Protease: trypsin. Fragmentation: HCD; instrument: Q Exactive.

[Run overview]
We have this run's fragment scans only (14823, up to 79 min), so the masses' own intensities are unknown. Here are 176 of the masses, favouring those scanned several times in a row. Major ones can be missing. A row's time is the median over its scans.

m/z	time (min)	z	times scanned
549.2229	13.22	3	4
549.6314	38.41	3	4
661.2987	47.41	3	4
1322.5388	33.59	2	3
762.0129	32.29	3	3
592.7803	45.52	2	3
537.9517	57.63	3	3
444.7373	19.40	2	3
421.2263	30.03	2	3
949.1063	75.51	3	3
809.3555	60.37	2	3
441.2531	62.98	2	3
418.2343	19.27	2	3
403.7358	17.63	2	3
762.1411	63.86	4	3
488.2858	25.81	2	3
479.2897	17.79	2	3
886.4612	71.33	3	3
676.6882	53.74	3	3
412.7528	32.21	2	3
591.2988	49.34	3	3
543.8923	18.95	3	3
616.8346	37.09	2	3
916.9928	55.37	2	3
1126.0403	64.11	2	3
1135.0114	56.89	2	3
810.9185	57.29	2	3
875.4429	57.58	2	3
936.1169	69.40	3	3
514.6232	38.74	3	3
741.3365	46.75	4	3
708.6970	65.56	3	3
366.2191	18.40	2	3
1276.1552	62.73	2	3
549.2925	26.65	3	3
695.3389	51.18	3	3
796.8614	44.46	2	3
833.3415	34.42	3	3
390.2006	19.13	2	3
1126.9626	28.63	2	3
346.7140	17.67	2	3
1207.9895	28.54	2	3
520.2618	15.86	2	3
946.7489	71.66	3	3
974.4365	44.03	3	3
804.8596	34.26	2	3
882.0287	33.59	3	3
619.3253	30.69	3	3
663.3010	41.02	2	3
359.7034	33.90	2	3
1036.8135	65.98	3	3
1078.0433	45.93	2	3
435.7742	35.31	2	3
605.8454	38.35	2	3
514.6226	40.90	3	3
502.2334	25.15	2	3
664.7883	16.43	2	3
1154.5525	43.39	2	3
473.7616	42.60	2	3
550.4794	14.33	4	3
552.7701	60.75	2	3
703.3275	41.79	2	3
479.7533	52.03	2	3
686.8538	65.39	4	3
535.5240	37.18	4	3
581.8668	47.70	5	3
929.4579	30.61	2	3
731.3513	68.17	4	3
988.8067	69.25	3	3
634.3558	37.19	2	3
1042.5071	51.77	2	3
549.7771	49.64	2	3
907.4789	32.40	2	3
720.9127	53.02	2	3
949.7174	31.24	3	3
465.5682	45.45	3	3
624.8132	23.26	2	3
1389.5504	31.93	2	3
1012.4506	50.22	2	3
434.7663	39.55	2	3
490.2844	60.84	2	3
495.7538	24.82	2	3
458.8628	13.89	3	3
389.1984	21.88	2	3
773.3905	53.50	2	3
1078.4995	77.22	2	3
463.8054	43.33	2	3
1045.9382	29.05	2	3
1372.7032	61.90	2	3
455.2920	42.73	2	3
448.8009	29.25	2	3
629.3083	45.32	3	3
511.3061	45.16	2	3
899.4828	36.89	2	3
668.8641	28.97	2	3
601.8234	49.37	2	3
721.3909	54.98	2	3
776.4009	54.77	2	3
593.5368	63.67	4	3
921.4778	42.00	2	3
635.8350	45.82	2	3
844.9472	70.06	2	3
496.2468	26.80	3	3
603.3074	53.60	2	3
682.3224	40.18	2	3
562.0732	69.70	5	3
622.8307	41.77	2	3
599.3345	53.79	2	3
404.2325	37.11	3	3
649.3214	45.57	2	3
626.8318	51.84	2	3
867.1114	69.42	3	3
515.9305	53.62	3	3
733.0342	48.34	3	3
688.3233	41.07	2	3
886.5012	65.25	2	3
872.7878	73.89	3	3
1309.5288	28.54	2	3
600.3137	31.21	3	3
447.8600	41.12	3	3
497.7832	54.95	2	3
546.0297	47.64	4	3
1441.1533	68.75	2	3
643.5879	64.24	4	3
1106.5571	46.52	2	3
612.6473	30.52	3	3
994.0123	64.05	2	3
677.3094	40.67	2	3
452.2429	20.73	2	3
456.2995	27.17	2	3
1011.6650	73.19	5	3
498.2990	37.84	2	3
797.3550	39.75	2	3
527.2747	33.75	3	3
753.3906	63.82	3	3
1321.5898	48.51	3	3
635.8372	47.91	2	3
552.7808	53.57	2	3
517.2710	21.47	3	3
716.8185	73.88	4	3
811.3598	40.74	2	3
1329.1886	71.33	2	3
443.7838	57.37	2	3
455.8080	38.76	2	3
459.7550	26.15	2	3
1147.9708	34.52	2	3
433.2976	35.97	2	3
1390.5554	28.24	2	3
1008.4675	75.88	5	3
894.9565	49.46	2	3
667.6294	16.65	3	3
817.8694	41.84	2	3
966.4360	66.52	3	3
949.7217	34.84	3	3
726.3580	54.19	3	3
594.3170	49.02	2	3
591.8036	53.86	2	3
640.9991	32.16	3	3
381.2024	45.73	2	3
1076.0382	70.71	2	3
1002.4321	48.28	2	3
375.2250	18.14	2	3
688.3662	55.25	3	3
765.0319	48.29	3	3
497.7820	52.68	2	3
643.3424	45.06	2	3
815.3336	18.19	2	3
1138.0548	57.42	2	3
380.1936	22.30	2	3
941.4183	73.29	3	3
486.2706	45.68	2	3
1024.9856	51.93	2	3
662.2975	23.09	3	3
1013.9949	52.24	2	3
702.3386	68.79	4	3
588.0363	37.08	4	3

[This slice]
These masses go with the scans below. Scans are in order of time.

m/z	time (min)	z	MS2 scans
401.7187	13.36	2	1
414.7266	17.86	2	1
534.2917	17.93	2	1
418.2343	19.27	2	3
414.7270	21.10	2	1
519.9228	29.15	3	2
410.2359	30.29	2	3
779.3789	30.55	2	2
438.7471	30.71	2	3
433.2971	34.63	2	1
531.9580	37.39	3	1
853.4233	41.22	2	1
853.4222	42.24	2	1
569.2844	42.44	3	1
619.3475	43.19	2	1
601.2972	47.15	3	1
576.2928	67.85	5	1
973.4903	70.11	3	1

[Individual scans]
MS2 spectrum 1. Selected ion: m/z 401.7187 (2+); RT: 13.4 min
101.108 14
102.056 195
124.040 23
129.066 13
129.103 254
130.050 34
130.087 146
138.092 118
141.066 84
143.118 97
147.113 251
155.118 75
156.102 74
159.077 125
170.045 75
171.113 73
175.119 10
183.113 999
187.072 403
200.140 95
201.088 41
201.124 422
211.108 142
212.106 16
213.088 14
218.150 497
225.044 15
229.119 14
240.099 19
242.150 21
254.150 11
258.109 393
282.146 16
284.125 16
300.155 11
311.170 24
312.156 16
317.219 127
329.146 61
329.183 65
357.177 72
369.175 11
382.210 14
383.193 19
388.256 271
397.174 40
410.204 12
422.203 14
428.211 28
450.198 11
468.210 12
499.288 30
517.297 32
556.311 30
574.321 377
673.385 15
Ion assignments:
147.113: y1 +K
218.150: y2 +A
317.219: y3 +V
388.256: y4 +A
517.297: y5 +E
574.321: y6 +G
673.385: y7 +V
229.119: b2 +EV
129.103: y1-H2O
130.087: y1-NH3
200.140: y2-H2O
499.288: y5-H2O
556.311: y6-H2O
211.108: b2-H2O
397.174: b4-H2O
468.210: b5-H2O
102.056: a1
201.124: a2
143.118: int(AV-CO)
159.077: int(GE-CO)
171.113: int(AV)
187.072: int(GE)
201.088: int(EA)
240.099: int(GEA-H2O)
242.150: int(AVA)
258.109: int(GEA)
282.146: int(EAV-H2O)
300.155: int(EAV)
357.177: int(VGEA)
101.108: Imm-K
Candidate: EVGEAVAK
Certainty: 99%

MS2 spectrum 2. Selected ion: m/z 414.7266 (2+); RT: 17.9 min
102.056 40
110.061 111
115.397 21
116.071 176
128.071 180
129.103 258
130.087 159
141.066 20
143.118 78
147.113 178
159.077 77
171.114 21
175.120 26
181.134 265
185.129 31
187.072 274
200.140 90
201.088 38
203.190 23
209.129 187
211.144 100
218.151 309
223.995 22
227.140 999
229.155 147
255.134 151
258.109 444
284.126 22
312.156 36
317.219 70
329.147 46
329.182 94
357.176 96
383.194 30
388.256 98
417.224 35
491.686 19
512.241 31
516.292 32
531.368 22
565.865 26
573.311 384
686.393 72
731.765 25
Relative to scan 1, this peptide measures about 26.02 Da heavier. Recurring here: scan 1's y1, y2, y3 and y4. Moved by the same mass: scan 1's b2 to 255.134.
Ion assignments:
147.113: y1 +K
218.151: y2 +A
317.219: y3 +V
388.256: y4 +A
255.134: b2 +(+26.02)-EV
312.156: b3 +G
512.241: b5 +EA
129.103: y1-H2O
130.087: y1-NH3
200.140: y2-H2O
128.071: a1
227.140: a2
258.109: int(GEA)
357.176: int(VGEA)
102.056: Imm-E
Candidate: (+26.02)-EVGEAVAK
Certainty: 90%

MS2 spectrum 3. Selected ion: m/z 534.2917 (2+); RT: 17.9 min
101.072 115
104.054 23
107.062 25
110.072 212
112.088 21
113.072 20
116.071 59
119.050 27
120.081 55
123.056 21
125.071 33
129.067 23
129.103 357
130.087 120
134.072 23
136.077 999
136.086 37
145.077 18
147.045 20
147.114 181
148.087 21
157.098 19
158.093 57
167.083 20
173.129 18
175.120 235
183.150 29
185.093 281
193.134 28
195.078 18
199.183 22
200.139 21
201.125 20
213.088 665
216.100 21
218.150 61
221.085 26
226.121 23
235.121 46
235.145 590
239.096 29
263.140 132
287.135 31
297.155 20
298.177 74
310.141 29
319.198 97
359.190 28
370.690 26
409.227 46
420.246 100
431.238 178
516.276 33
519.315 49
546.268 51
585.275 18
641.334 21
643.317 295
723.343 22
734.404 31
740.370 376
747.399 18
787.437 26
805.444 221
Ion assignments:
147.114: y1 +K
218.150: y2 +A
319.198: y3 +T
420.246: y4 +T
519.315: y5 +V
734.404: y7 +SQ
805.444: y8 +A
263.140: b2 +YV
129.103: y1-H2O
130.087: y1-NH3
200.139: y2-H2O
201.125: y2-NH3
359.190: y7-NH3^2
787.437: y8-H2O
235.145: a2
216.100: int(SQ)
287.135: int(ASQ)
101.072: Imm-Q
136.077: Imm-Y
Candidate: YVASQVTTAK
Certainty: 99%

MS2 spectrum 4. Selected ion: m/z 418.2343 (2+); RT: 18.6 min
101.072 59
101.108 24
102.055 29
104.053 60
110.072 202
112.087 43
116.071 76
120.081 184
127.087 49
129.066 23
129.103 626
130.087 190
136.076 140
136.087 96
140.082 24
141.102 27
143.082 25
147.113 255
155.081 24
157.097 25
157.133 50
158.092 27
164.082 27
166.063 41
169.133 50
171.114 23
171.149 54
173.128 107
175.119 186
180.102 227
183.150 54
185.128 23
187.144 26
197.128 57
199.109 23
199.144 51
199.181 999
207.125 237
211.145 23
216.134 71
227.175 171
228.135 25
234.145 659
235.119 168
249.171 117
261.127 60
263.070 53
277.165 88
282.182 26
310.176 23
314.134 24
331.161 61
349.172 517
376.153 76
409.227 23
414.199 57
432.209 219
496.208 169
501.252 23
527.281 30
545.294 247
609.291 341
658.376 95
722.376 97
Ion assignments:
147.113: y1 +K
234.145: y2 +S
349.172: y3 +D
496.208: y4 +M(+15.99)
609.291: y5 +I
722.376: y6 +I
227.175: b2 +II
129.103: y1-H2O
130.087: y1-NH3
216.134: y2-H2O
331.161: y3-H2O
432.209: y4-CH4SO
545.294: y5-CH4SO
658.376: y6-CH4SO
199.181: a2
409.227: p-H2O^2
261.127: int(IM(+15.99))
263.070: int(M(+15.99)D)
376.153: int(IM(+15.99)D)
101.108: Imm-K
104.053: Imm-M
Candidate: IIIM(+15.99)DSK
Certainty: 99%

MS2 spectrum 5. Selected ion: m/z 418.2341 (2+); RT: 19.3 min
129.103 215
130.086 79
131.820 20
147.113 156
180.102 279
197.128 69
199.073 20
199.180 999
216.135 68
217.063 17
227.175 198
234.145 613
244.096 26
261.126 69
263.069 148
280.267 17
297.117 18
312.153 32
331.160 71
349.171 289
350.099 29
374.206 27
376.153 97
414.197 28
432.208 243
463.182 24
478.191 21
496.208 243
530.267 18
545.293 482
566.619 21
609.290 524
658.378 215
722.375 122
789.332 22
Same precursor as scan 4. The peaks in common include scan 4's b2, y1, y2, y3, y4, y5 and y6.
Ion assignments:
147.113: y1 +K
234.145: y2 +S
349.171: y3 +D
496.208: y4 +M(+15.99)
609.290: y5 +I
722.375: y6 +I
227.175: b2 +II
129.103: y1-H2O
130.086: y1-NH3
216.135: y2-H2O
331.160: y3-H2O
432.208: y4-CH4SO
478.191: y4-H2O
545.293: y5-CH4SO
658.378: y6-CH4SO
199.180: a2
261.126: int(IM(+15.99))
263.069: int(M(+15.99)D)
350.099: int(M(+15.99)DS)
376.153: int(IM(+15.99)D)
463.182: int(IM(+15.99)DS)
Candidate: IIIM(+15.99)DSK
Certainty: 99%

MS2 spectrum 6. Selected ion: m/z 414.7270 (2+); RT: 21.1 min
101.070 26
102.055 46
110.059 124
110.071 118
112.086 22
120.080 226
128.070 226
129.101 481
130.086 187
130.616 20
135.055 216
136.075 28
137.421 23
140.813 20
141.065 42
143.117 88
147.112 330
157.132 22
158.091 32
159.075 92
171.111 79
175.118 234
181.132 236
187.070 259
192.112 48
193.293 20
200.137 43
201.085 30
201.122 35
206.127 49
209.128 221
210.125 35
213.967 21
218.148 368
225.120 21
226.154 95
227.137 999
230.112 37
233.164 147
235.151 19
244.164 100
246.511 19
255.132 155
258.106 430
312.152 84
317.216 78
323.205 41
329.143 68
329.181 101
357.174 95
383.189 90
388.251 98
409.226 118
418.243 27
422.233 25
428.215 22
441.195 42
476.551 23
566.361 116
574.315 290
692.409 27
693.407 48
The same precursor as scan 2, but 3 min later. Shared peaks include that scan's b2, b3, y1, y2, y3 and y4.
Ion assignments:
147.112: y1 +K
218.148: y2 +A
317.216: y3 +V
388.251: y4 +A
574.315: y6 +GE
255.132: b2 +(+26.02)-EV
312.152: b3 +G
441.195: b4 +E
129.101: y1-H2O
130.086: y1-NH3
200.137: y2-H2O
201.122: y2-NH3
128.070: a1
227.137: a2
258.106: int(GEA)
357.174: int(VGEA)
102.055: Imm-E
Candidate: (+26.02)-EVGEAVAK
Certainty: 90%

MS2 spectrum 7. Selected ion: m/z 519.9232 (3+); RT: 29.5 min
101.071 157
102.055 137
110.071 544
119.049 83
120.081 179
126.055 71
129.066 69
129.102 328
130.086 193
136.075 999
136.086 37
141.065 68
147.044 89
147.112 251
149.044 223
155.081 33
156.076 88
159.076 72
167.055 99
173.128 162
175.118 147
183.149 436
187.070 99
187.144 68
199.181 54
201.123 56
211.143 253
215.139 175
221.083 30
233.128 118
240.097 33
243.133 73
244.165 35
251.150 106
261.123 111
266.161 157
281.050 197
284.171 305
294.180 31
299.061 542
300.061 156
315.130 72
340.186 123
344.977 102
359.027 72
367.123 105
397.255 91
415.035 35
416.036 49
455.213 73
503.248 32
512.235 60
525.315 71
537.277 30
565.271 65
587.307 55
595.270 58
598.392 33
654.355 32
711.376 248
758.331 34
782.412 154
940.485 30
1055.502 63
Ion assignments:
147.112: y1 +K
284.171: y2 +H
397.255: y3 +L
525.315: y4 +Q
654.355: y5 +E
711.376: y6 +G
782.412: y7 +A
940.485: y9 +GT
1055.502: y10 +D
261.123: b2 +YP
503.248: b4 +LE
129.102: y1-H2O
130.086: y1-NH3
266.161: y2-H2O
758.331: b7-H2O
233.128: a2
315.130: int(GEQ)
340.186: int(PLE)
455.213: int(PLED)
512.235: int(PLEDG)
101.071: Imm-Q
102.055: Imm-E
110.071: Imm-H
136.075: Imm-Y
Candidate: YPLEDGTAGEQLHK
Certainty: 99%

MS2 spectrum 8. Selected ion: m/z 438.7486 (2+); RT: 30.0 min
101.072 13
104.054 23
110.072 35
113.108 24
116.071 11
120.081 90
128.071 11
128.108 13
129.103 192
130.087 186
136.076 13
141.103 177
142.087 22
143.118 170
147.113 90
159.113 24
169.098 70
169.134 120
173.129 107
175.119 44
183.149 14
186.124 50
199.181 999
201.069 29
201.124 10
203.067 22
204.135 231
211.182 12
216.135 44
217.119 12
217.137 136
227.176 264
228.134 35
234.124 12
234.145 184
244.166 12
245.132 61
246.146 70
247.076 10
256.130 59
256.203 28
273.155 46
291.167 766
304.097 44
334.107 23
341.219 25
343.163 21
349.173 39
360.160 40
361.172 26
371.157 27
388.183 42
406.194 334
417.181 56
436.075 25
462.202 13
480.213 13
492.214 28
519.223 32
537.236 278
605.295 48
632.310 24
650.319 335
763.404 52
Against scan 4, the neutral mass is about 41.03 Da heavier. Shared peaks include that scan's b2, y1 and y2. Shifted by that mass: scan 4's y4 to 537.236, y5 to 650.319, y6 to 763.404.
Ion assignments:
147.113: y1 +K
234.145: y2 +S
406.194: y3 +D(+57.02)
537.236: y4 +M
650.319: y5 +I
763.404: y6 +I
227.176: b2 +II
129.103: y1-H2O
130.087: y1-NH3
216.135: y2-H2O
217.119: y2-NH3
388.183: y3-H2O
519.223: y4-H2O
632.310: y5-H2O
199.181: a2
217.137: int(IM-CO)
245.132: int(IM)
304.097: int(MD(+57.02))
417.181: int(IMD(+57.02))
104.054: Imm-M
Candidate: IIIMD(+57.02)SK
Certainty: 75%

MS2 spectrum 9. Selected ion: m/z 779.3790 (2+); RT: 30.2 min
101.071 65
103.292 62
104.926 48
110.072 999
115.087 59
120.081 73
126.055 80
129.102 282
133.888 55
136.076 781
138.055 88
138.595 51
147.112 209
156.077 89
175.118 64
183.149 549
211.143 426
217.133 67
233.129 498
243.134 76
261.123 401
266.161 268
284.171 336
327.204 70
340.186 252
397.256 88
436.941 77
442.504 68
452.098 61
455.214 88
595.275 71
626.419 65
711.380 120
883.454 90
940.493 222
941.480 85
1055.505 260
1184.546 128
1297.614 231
The same neutral mass as scan 7, at another charge. The peaks in common include that scan's b2, y1, y2, y3, y6, y9 and y10.
Ion assignments:
147.112: y1 +K
284.171: y2 +H
397.256: y3 +L
711.380: y6 +GEQ
883.454: y8 +TA
940.493: y9 +G
1055.505: y10 +D
1184.546: y11 +E
1297.614: y12 +L
261.123: b2 +YP
129.102: y1-H2O
266.161: y2-H2O
233.129: a2
183.149: int(PL-CO)
211.143: int(PL)
243.134: int(LE)
340.186: int(PLE)
455.214: int(PLED)
101.071: Imm-Q
110.072: Imm-H
136.076: Imm-Y
Candidate: YPLEDGTAGEQLHK
Certainty: 99%

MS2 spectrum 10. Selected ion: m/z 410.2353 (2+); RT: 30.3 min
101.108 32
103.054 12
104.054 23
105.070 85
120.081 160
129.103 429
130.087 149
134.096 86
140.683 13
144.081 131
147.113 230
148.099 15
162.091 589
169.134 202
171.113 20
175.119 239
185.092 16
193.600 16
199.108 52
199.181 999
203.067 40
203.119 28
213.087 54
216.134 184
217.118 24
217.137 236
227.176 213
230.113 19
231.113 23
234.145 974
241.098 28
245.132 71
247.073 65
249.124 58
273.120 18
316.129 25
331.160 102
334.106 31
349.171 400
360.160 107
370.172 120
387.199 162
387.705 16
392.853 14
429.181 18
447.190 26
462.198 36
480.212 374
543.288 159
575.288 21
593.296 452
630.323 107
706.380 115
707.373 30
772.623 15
Relative to scan 5, this peptide measures about 16.00 Da lighter. Recurring here: that scan's b2, y1, y2 and y3. Shifted by that mass: scan 5's y4 to 480.212, y5 to 593.296, y6 to 706.380.
Ion assignments:
147.113: y1 +K
234.145: y2 +S
349.171: y3 +D
480.212: y4 +M
593.296: y5 +I
706.380: y6 +I
227.176: b2 +II
129.103: y1-H2O
130.087: y1-NH3
216.134: y2-H2O
217.118: y2-NH3
331.160: y3-H2O
462.198: y4-H2O
575.288: y5-H2O
199.181: a2
203.067: int(DS)
217.137: int(IM-CO)
245.132: int(IM)
247.073: int(MD)
334.106: int(MDS)
360.160: int(IMD)
447.190: int(IMDS)
101.108: Imm-K
104.054: Imm-M
Candidate: IIIMDSK
Certainty: 99%

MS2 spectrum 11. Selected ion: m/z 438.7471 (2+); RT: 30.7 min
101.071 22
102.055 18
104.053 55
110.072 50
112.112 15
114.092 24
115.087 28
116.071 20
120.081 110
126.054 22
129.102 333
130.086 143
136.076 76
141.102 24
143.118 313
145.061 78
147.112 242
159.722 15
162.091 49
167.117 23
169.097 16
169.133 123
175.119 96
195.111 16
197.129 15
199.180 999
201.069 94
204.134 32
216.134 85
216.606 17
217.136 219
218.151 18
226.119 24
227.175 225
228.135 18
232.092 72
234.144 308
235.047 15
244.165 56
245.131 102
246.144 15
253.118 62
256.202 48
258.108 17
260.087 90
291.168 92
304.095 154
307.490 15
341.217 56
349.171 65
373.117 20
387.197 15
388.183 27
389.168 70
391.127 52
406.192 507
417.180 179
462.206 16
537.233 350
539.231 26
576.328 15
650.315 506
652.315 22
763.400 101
Against scan 10, the neutral mass is about 57.02 Da heavier. The peaks in common include scan 10's b2, y1 and y2. Moved by the same mass: that scan's y3 to 406.192, y4 to 537.233, y5 to 650.315, y6 to 763.400.
Ion assignments:
147.112: y1 +K
234.144: y2 +S
406.192: y3 +D(+57.02)
537.233: y4 +M
650.315: y5 +I
763.400: y6 +I
227.175: b2 +II
129.102: y1-H2O
130.086: y1-NH3
216.134: y2-H2O
388.183: y3-H2O
389.168: y3-NH3
199.180: a2
217.136: int(IM-CO)
232.092: int(D(+57.02)S-CO)
245.131: int(IM)
260.087: int(D(+57.02)S)
304.095: int(MD(+57.02))
373.117: int(MD(+57.02)S-H2O)
391.127: int(MD(+57.02)S)
417.180: int(IMD(+57.02))
104.053: Imm-M
Candidate: IIIMD(+57.02)SK
Certainty: 75%

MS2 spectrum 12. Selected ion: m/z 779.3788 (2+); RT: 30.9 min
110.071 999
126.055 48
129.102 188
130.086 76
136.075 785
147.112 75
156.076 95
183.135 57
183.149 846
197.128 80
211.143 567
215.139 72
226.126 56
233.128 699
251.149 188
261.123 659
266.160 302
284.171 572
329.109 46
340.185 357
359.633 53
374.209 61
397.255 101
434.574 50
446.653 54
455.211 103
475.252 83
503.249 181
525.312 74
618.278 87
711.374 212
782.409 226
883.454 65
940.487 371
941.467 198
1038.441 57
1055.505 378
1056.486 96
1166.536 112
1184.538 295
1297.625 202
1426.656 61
Same precursor as scan 9. The peaks in common include scan 9's y2, y3, y6, y8, y9, y10, y11 and y12.
Ion assignments:
147.112: y1 +K
284.171: y2 +H
397.255: y3 +L
525.312: y4 +Q
711.374: y6 +GE
782.409: y7 +A
883.454: y8 +T
940.487: y9 +G
1055.505: y10 +D
1184.538: y11 +E
1297.625: y12 +L
261.123: b2 +YP
374.209: b3 +L
503.249: b4 +E
618.278: b5 +D
129.102: y1-H2O
130.086: y1-NH3
266.160: y2-H2O
1166.536: y11-H2O
233.128: a2
475.252: a4
183.149: int(PL-CO)
211.143: int(PL)
251.149: int(LH)
340.185: int(PLE)
455.211: int(PLED)
110.071: Imm-H
136.075: Imm-Y
Candidate: YPLEDGTAGEQLHK
Certainty: 99%

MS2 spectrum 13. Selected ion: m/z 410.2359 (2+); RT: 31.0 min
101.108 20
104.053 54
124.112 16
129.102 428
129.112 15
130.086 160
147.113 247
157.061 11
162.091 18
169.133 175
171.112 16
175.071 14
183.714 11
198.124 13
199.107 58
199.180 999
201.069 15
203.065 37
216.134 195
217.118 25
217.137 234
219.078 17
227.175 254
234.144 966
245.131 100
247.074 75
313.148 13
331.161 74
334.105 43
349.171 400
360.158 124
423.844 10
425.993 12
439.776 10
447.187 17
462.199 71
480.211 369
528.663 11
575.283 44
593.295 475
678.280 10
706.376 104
The same precursor as scan 10. The peaks in common include scan 10's b2, y1, y2, y3, y4, y5 and y6.
Ion assignments:
147.113: y1 +K
234.144: y2 +S
349.171: y3 +D
480.211: y4 +M
593.295: y5 +I
706.376: y6 +I
227.175: b2 +II
129.102: y1-H2O
130.086: y1-NH3
216.134: y2-H2O
217.118: y2-NH3
331.161: y3-H2O
462.199: y4-H2O
575.283: y5-H2O
199.180: a2
175.071: int(DS-CO)
203.065: int(DS)
217.137: int(IM-CO)
219.078: int(MD-CO)
245.131: int(IM)
247.074: int(MD)
334.105: int(MDS)
360.158: int(IMD)
447.187: int(IMDS)
101.108: Imm-K
104.053: Imm-M
Candidate: IIIMDSK
Certainty: 99%

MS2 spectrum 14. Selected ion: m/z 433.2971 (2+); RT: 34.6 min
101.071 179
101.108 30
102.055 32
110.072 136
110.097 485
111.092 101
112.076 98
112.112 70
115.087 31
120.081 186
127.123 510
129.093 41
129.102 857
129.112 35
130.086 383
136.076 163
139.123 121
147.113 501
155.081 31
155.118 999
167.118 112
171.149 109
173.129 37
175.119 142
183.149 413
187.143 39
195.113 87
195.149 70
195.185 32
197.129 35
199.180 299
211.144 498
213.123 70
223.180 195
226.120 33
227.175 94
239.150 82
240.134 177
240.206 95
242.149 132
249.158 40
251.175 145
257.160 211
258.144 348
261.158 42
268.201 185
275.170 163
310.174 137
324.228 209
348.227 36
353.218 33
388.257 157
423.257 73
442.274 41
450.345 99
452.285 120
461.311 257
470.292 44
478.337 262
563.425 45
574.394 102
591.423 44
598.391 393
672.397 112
Ion assignments: -
Candidate: none found

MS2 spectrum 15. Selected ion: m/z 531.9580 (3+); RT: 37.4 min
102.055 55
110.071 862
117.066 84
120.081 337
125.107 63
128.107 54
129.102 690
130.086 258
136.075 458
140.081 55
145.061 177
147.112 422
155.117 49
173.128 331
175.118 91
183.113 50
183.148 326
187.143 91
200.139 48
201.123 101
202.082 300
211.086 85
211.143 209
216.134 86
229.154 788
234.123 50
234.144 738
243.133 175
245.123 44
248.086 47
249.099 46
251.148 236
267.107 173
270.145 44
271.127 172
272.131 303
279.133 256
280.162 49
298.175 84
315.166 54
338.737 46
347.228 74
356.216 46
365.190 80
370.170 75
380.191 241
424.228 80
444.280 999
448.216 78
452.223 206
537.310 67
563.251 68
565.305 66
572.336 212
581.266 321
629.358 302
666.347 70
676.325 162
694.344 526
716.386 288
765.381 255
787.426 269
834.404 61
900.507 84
Ion assignments:
147.112: y1 +K
234.144: y2 +S
347.228: y3 +L
444.280: y4 +P
572.336: y6 +GA
629.358: y7 +G
716.386: y8 +S
787.426: y9 +A
900.507: y10 +I
201.123: b2 +LS
315.166: b3 +N
565.305: b5 +LH
694.344: b6 +E
129.102: y1-H2O
130.086: y1-NH3
216.134: y2-H2O
183.113: b2-H2O
173.128: a2
537.310: a5
117.066: int(SG-CO)
145.061: int(SG)
183.148: int(PL-CO)
202.082: int(SN)
211.143: int(PL)
243.133: int(EI)
249.099: int(HE-H2O)
251.148: int(LH)
267.107: int(HE)
280.162: int(PLS-H2O)
298.175: int(PLS)
365.190: int(NLH)
380.191: int(LHE)
452.223: int(SNLH)
102.055: Imm-E
110.071: Imm-H
Candidate: LSNLHEIASGGAPLSK
Certainty: 98%

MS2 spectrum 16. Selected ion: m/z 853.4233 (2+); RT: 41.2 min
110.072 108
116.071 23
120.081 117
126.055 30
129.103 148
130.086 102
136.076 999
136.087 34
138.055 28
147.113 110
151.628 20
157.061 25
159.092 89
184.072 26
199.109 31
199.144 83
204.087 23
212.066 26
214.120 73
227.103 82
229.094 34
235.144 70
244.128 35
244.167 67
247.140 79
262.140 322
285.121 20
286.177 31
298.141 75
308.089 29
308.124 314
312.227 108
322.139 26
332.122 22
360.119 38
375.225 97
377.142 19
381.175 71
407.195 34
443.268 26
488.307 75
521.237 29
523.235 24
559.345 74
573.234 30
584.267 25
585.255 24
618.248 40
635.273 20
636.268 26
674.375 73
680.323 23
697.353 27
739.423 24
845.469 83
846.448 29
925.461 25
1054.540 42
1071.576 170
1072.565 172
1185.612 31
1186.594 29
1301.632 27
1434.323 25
Ion assignments:
147.113: y1 +K
262.140: y2 +D
375.225: y3 +I
488.307: y4 +L
559.345: y5 +A
845.469: y8 +ATN
1071.576: y10 +PE
1185.612: y11 +N
308.124: b3 +SGY
407.195: b4 +V
521.237: b5 +N
635.273: b6 +N
129.103: y1-H2O
130.086: y1-NH3
244.128: y2-H2O
1054.540: y10-NH3
618.248: b6-NH3
199.109: int(PE-CO)
214.120: int(VN)
227.103: int(PE)
229.094: int(NN)
298.141: int(PEA)
584.267: int(PEATNA)
136.076: Imm-Y
Candidate: SGYVNNPEATNALIDK
Certainty: 99%

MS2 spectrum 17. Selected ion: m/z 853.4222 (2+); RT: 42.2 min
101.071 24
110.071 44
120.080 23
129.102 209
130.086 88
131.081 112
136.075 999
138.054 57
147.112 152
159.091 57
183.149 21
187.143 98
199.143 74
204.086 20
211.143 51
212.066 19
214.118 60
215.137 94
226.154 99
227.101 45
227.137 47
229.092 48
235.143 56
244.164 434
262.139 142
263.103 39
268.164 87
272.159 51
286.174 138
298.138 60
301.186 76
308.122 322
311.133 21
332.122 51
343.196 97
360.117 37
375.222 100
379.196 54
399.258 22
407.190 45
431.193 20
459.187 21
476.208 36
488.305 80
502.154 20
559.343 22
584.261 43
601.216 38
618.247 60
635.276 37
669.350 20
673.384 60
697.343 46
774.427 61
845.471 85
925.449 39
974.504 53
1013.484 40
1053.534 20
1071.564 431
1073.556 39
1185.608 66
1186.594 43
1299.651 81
Same precursor as scan 16. Recurring here: scan 16's y1, y2, y3, y4, y5, y8, y10 and y11.
Ion assignments:
147.112: y1 +K
262.139: y2 +D
375.222: y3 +I
488.305: y4 +L
559.343: y5 +A
673.384: y6 +N
774.427: y7 +T
845.471: y8 +A
974.504: y9 +E
1071.564: y10 +P
1185.608: y11 +N
1299.651: y12 +N
308.122: b3 +SGY
407.190: b4 +V
635.276: b6 +NN
129.102: y1-H2O
130.086: y1-NH3
618.247: b6-NH3
379.196: a4
214.118: int(VN)
227.101: int(PE)
229.092: int(NN)
298.138: int(PEA)
584.261: int(PEATNA)
136.075: Imm-Y
Candidate: SGYVNNPEATNALIDK
Certainty: 99%

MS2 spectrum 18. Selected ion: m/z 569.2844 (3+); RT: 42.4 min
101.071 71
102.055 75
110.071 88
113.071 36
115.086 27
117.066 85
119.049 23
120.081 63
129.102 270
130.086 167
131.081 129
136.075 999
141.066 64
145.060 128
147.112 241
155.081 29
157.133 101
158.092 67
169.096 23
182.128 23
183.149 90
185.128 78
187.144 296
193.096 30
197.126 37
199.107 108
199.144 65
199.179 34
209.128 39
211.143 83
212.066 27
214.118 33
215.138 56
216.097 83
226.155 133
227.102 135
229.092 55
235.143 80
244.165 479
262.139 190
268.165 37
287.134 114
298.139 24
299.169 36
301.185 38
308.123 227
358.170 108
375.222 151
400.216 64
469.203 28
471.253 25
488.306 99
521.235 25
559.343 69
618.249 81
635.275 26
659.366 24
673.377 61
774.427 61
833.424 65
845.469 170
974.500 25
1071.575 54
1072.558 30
The same neutral mass as scan 16, in a different charge state. Recurring here: that scan's b5, b6, y1, y2, y3, y4, y5 and y8.
Ion assignments:
147.112: y1 +K
262.139: y2 +D
375.222: y3 +I
488.306: y4 +L
559.343: y5 +A
774.427: y7 +TN
845.469: y8 +A
145.060: b2 +SG
308.123: b3 +Y
521.235: b5 +VN
635.275: b6 +N
129.102: y1-H2O
130.086: y1-NH3
618.249: b6-NH3
117.066: a2
157.133: int(AL-CO)
185.128: int(AL)
199.107: int(PE-CO)
214.118: int(VN)
216.097: int(TN)
227.102: int(PE)
229.092: int(NN)
287.134: int(ATN)
298.139: int(PEA)
299.169: int(NAL)
358.170: int(ATNA)
400.216: int(TNAL)
102.055: Imm-E
136.075: Imm-Y
Candidate: SGYVNNPEATNALIDK
Certainty: 99%

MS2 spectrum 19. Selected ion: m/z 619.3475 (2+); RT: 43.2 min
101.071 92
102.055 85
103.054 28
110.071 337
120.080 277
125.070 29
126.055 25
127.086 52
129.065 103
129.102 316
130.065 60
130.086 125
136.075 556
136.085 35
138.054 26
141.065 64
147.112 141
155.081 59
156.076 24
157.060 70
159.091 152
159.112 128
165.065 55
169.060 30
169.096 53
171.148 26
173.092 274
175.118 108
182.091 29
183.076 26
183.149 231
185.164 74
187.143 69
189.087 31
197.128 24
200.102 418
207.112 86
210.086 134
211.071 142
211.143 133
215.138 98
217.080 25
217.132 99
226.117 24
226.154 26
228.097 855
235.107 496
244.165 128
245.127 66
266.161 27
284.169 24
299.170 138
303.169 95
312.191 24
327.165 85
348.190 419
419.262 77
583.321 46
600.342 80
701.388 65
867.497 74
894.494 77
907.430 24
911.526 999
Ion assignments:
175.118: y1 +R
600.342: y5
701.388: y6 +T
911.526: y8 +PI
157.060: b1 +(+42.01)-N
228.097: b2 +A
327.165: b3 +V
583.321: y5-NH3
894.494: y8-NH3
210.086: b2-H2O
211.071: b2-NH3
129.065: a1
200.102: a2
299.170: a3
312.191: int(PIT)
Candidate: (+42.01)-NAVPITPTLNR
Certainty: 75%

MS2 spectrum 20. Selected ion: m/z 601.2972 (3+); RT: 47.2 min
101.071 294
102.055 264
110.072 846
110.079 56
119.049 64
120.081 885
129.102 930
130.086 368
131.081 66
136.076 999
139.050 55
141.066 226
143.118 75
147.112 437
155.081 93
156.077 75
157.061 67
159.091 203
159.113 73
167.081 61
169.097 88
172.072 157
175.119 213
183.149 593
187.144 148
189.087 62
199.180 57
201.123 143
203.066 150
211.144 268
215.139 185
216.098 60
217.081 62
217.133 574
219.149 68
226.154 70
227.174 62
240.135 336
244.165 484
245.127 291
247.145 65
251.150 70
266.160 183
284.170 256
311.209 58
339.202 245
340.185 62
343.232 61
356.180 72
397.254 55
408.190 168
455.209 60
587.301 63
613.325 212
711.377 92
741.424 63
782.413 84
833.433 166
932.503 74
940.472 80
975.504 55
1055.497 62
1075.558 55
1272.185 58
Relative to scan 7, this peptide measures about 244.12 Da heavier. Recurring here: that scan's y1, y2, y3, y6, y7, y9 and y10.
Ion assignments:
147.112: y1 +K
284.170: y2 +H
397.254: y3 +L
711.377: y6 +GEQ
782.413: y7 +A
940.472: y9 +GT
1055.497: y10 +D
245.127: b2 +PF
408.190: b3 +Y
129.102: y1-H2O
130.086: y1-NH3
266.160: y2-H2O
217.133: a2
183.149: int(PL-CO)
211.144: int(PL)
251.150: int(LH)
340.185: int(PLE)
455.209: int(PLED)
101.071: Imm-Q
102.055: Imm-E
110.072: Imm-H
120.081: Imm-F
136.076: Imm-Y
Candidate: PFYPLEDGTAGEQLHK
Certainty: 99%

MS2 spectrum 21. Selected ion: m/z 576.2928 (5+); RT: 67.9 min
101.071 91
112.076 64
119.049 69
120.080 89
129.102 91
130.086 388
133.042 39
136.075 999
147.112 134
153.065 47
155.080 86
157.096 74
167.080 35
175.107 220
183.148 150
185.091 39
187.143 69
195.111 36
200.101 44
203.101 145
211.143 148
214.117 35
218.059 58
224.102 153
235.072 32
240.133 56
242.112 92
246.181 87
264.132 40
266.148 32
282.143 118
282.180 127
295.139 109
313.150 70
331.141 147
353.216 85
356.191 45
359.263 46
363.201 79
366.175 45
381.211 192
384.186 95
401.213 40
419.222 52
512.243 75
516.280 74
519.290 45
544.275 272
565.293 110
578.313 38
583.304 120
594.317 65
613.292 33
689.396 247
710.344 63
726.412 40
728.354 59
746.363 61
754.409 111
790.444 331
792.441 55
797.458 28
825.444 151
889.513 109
Ion assignments:
147.112: y1 +K
246.181: y2 +V
359.263: y3 +L
519.290: y4 +C(+57.02)
689.396: y6 +LG
790.444: y7 +T
889.513: y8 +V
203.101: b2 +TT
583.304: b6
746.363: b7 +Y
129.102: y1-H2O
130.086: y1-NH3
185.091: b2-H2O
282.143: b3-H2O
565.293: b6-H2O
728.354: b7-H2O
175.107: a2
155.080: int(PG)
183.148: int(PL-CO)
195.111: int(PP)
200.101: int(AQ)
211.143: int(PL)
218.059: int(GC(+57.02))
224.102: int(PGS-H2O)
235.072: int(SM(+15.99))
242.112: int(PGS)
282.180: int(PLA)
313.150: int(APGS)
331.141: int(LGC(+57.02))
381.211: int(PPSV)
384.186: int(PGSAA)
512.243: int(PGSAAQ)
544.275: int(PPSVY)
101.071: Imm-Q
133.042: Imm-C(cam)
136.075: Imm-Y
Candidate: TTPPSVYPLAPGSAAQTN(+0.98)SM(+15.99)VTLGC(+57.02)LVK
Certainty: 35%
Other contenders: TTPPSVYPLAP(+15.99)GSAAQTN(+0.98)SMVTLGC(+57.02)LVK, 25%; TTPPSVYPLAPGSAAQ(+0.98)TNSM(+15.99)VTLGC(+57.02)LVK, 10%; TTPPSVYPLAPGSAAQTNSM(+15.99)VTLGC(+57.02)LVK via the M+1 peak, 5%

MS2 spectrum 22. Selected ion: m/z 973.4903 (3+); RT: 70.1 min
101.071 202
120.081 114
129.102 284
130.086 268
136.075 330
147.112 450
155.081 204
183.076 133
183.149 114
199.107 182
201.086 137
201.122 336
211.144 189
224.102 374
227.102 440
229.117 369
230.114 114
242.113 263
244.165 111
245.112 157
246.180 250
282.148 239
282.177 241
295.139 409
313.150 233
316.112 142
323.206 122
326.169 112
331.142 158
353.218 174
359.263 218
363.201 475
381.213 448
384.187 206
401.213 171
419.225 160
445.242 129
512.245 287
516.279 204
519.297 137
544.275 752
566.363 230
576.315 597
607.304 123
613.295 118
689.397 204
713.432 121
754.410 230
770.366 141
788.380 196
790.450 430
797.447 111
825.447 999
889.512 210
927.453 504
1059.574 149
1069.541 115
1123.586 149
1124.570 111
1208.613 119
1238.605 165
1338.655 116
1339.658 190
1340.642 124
Ion assignments:
147.112: y1 +K
246.180: y2 +V
359.263: y3 +L
519.297: y4 +C(+57.02)
576.315: y5 +G
689.397: y6 +L
790.450: y7 +T
889.512: y8 +V
1123.586: y10 +SM(+15.99)
1338.655: y12 +TN
245.112: b2 +(+42.01)-TT
788.380: b7
1069.541: b10 +PLA
129.102: y1-H2O
130.086: y1-NH3
227.102: b2-H2O
607.304: b6-H2O
770.366: b7-H2O
224.102: int(PGS-H2O)
230.114: int(SAA)
242.113: int(PGS)
282.177: int(PLA)
313.150: int(APGS)
331.142: int(LGC(+57.02))
381.213: int(PPSV)
384.187: int(PGSAA)
445.242: int(YPLA)
512.245: int(PGSAAQ)
544.275: int(PPSVY)
101.071: Imm-Q
136.075: Imm-Y
Candidate: (+42.01)-TTPPSVYPLAPGSAAQTNSM(+15.99)VTLGC(+57.02)LVK
Certainty: 35%

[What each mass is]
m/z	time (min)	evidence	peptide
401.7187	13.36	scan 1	EVGEAVAK
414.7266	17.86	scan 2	(+26.02)-EVGEAVAK
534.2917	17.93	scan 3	YVASQVTTAK
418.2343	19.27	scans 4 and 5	IIIM(+15.99)DSK
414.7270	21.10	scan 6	(+26.02)-EVGEAVAK
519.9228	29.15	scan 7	YPLEDGTAGEQLHK
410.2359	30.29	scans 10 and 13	IIIMDSK
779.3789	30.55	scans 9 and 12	YPLEDGTAGEQLHK
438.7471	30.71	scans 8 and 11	IIIMD(+57.02)SK (uncertain)
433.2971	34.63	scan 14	unassigned
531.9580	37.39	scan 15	LSNLHEIASGGAPLSK
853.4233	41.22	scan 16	SGYVNNPEATNALIDK
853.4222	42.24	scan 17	SGYVNNPEATNALIDK
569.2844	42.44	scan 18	SGYVNNPEATNALIDK
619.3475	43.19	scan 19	(+42.01)-NAVPITPTLNR (uncertain)
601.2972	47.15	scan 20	PFYPLEDGTAGEQLHK
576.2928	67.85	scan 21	TTPPSVYPLAPGSAAQTN(+0.98)SM(+15.99)VTLGC(+57.02)LVK (only a guess)
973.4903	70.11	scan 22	(+42.01)-TTPPSVYPLAPGSAAQTNSM(+15.99)VTLGC(+57.02)LVK (only a guess)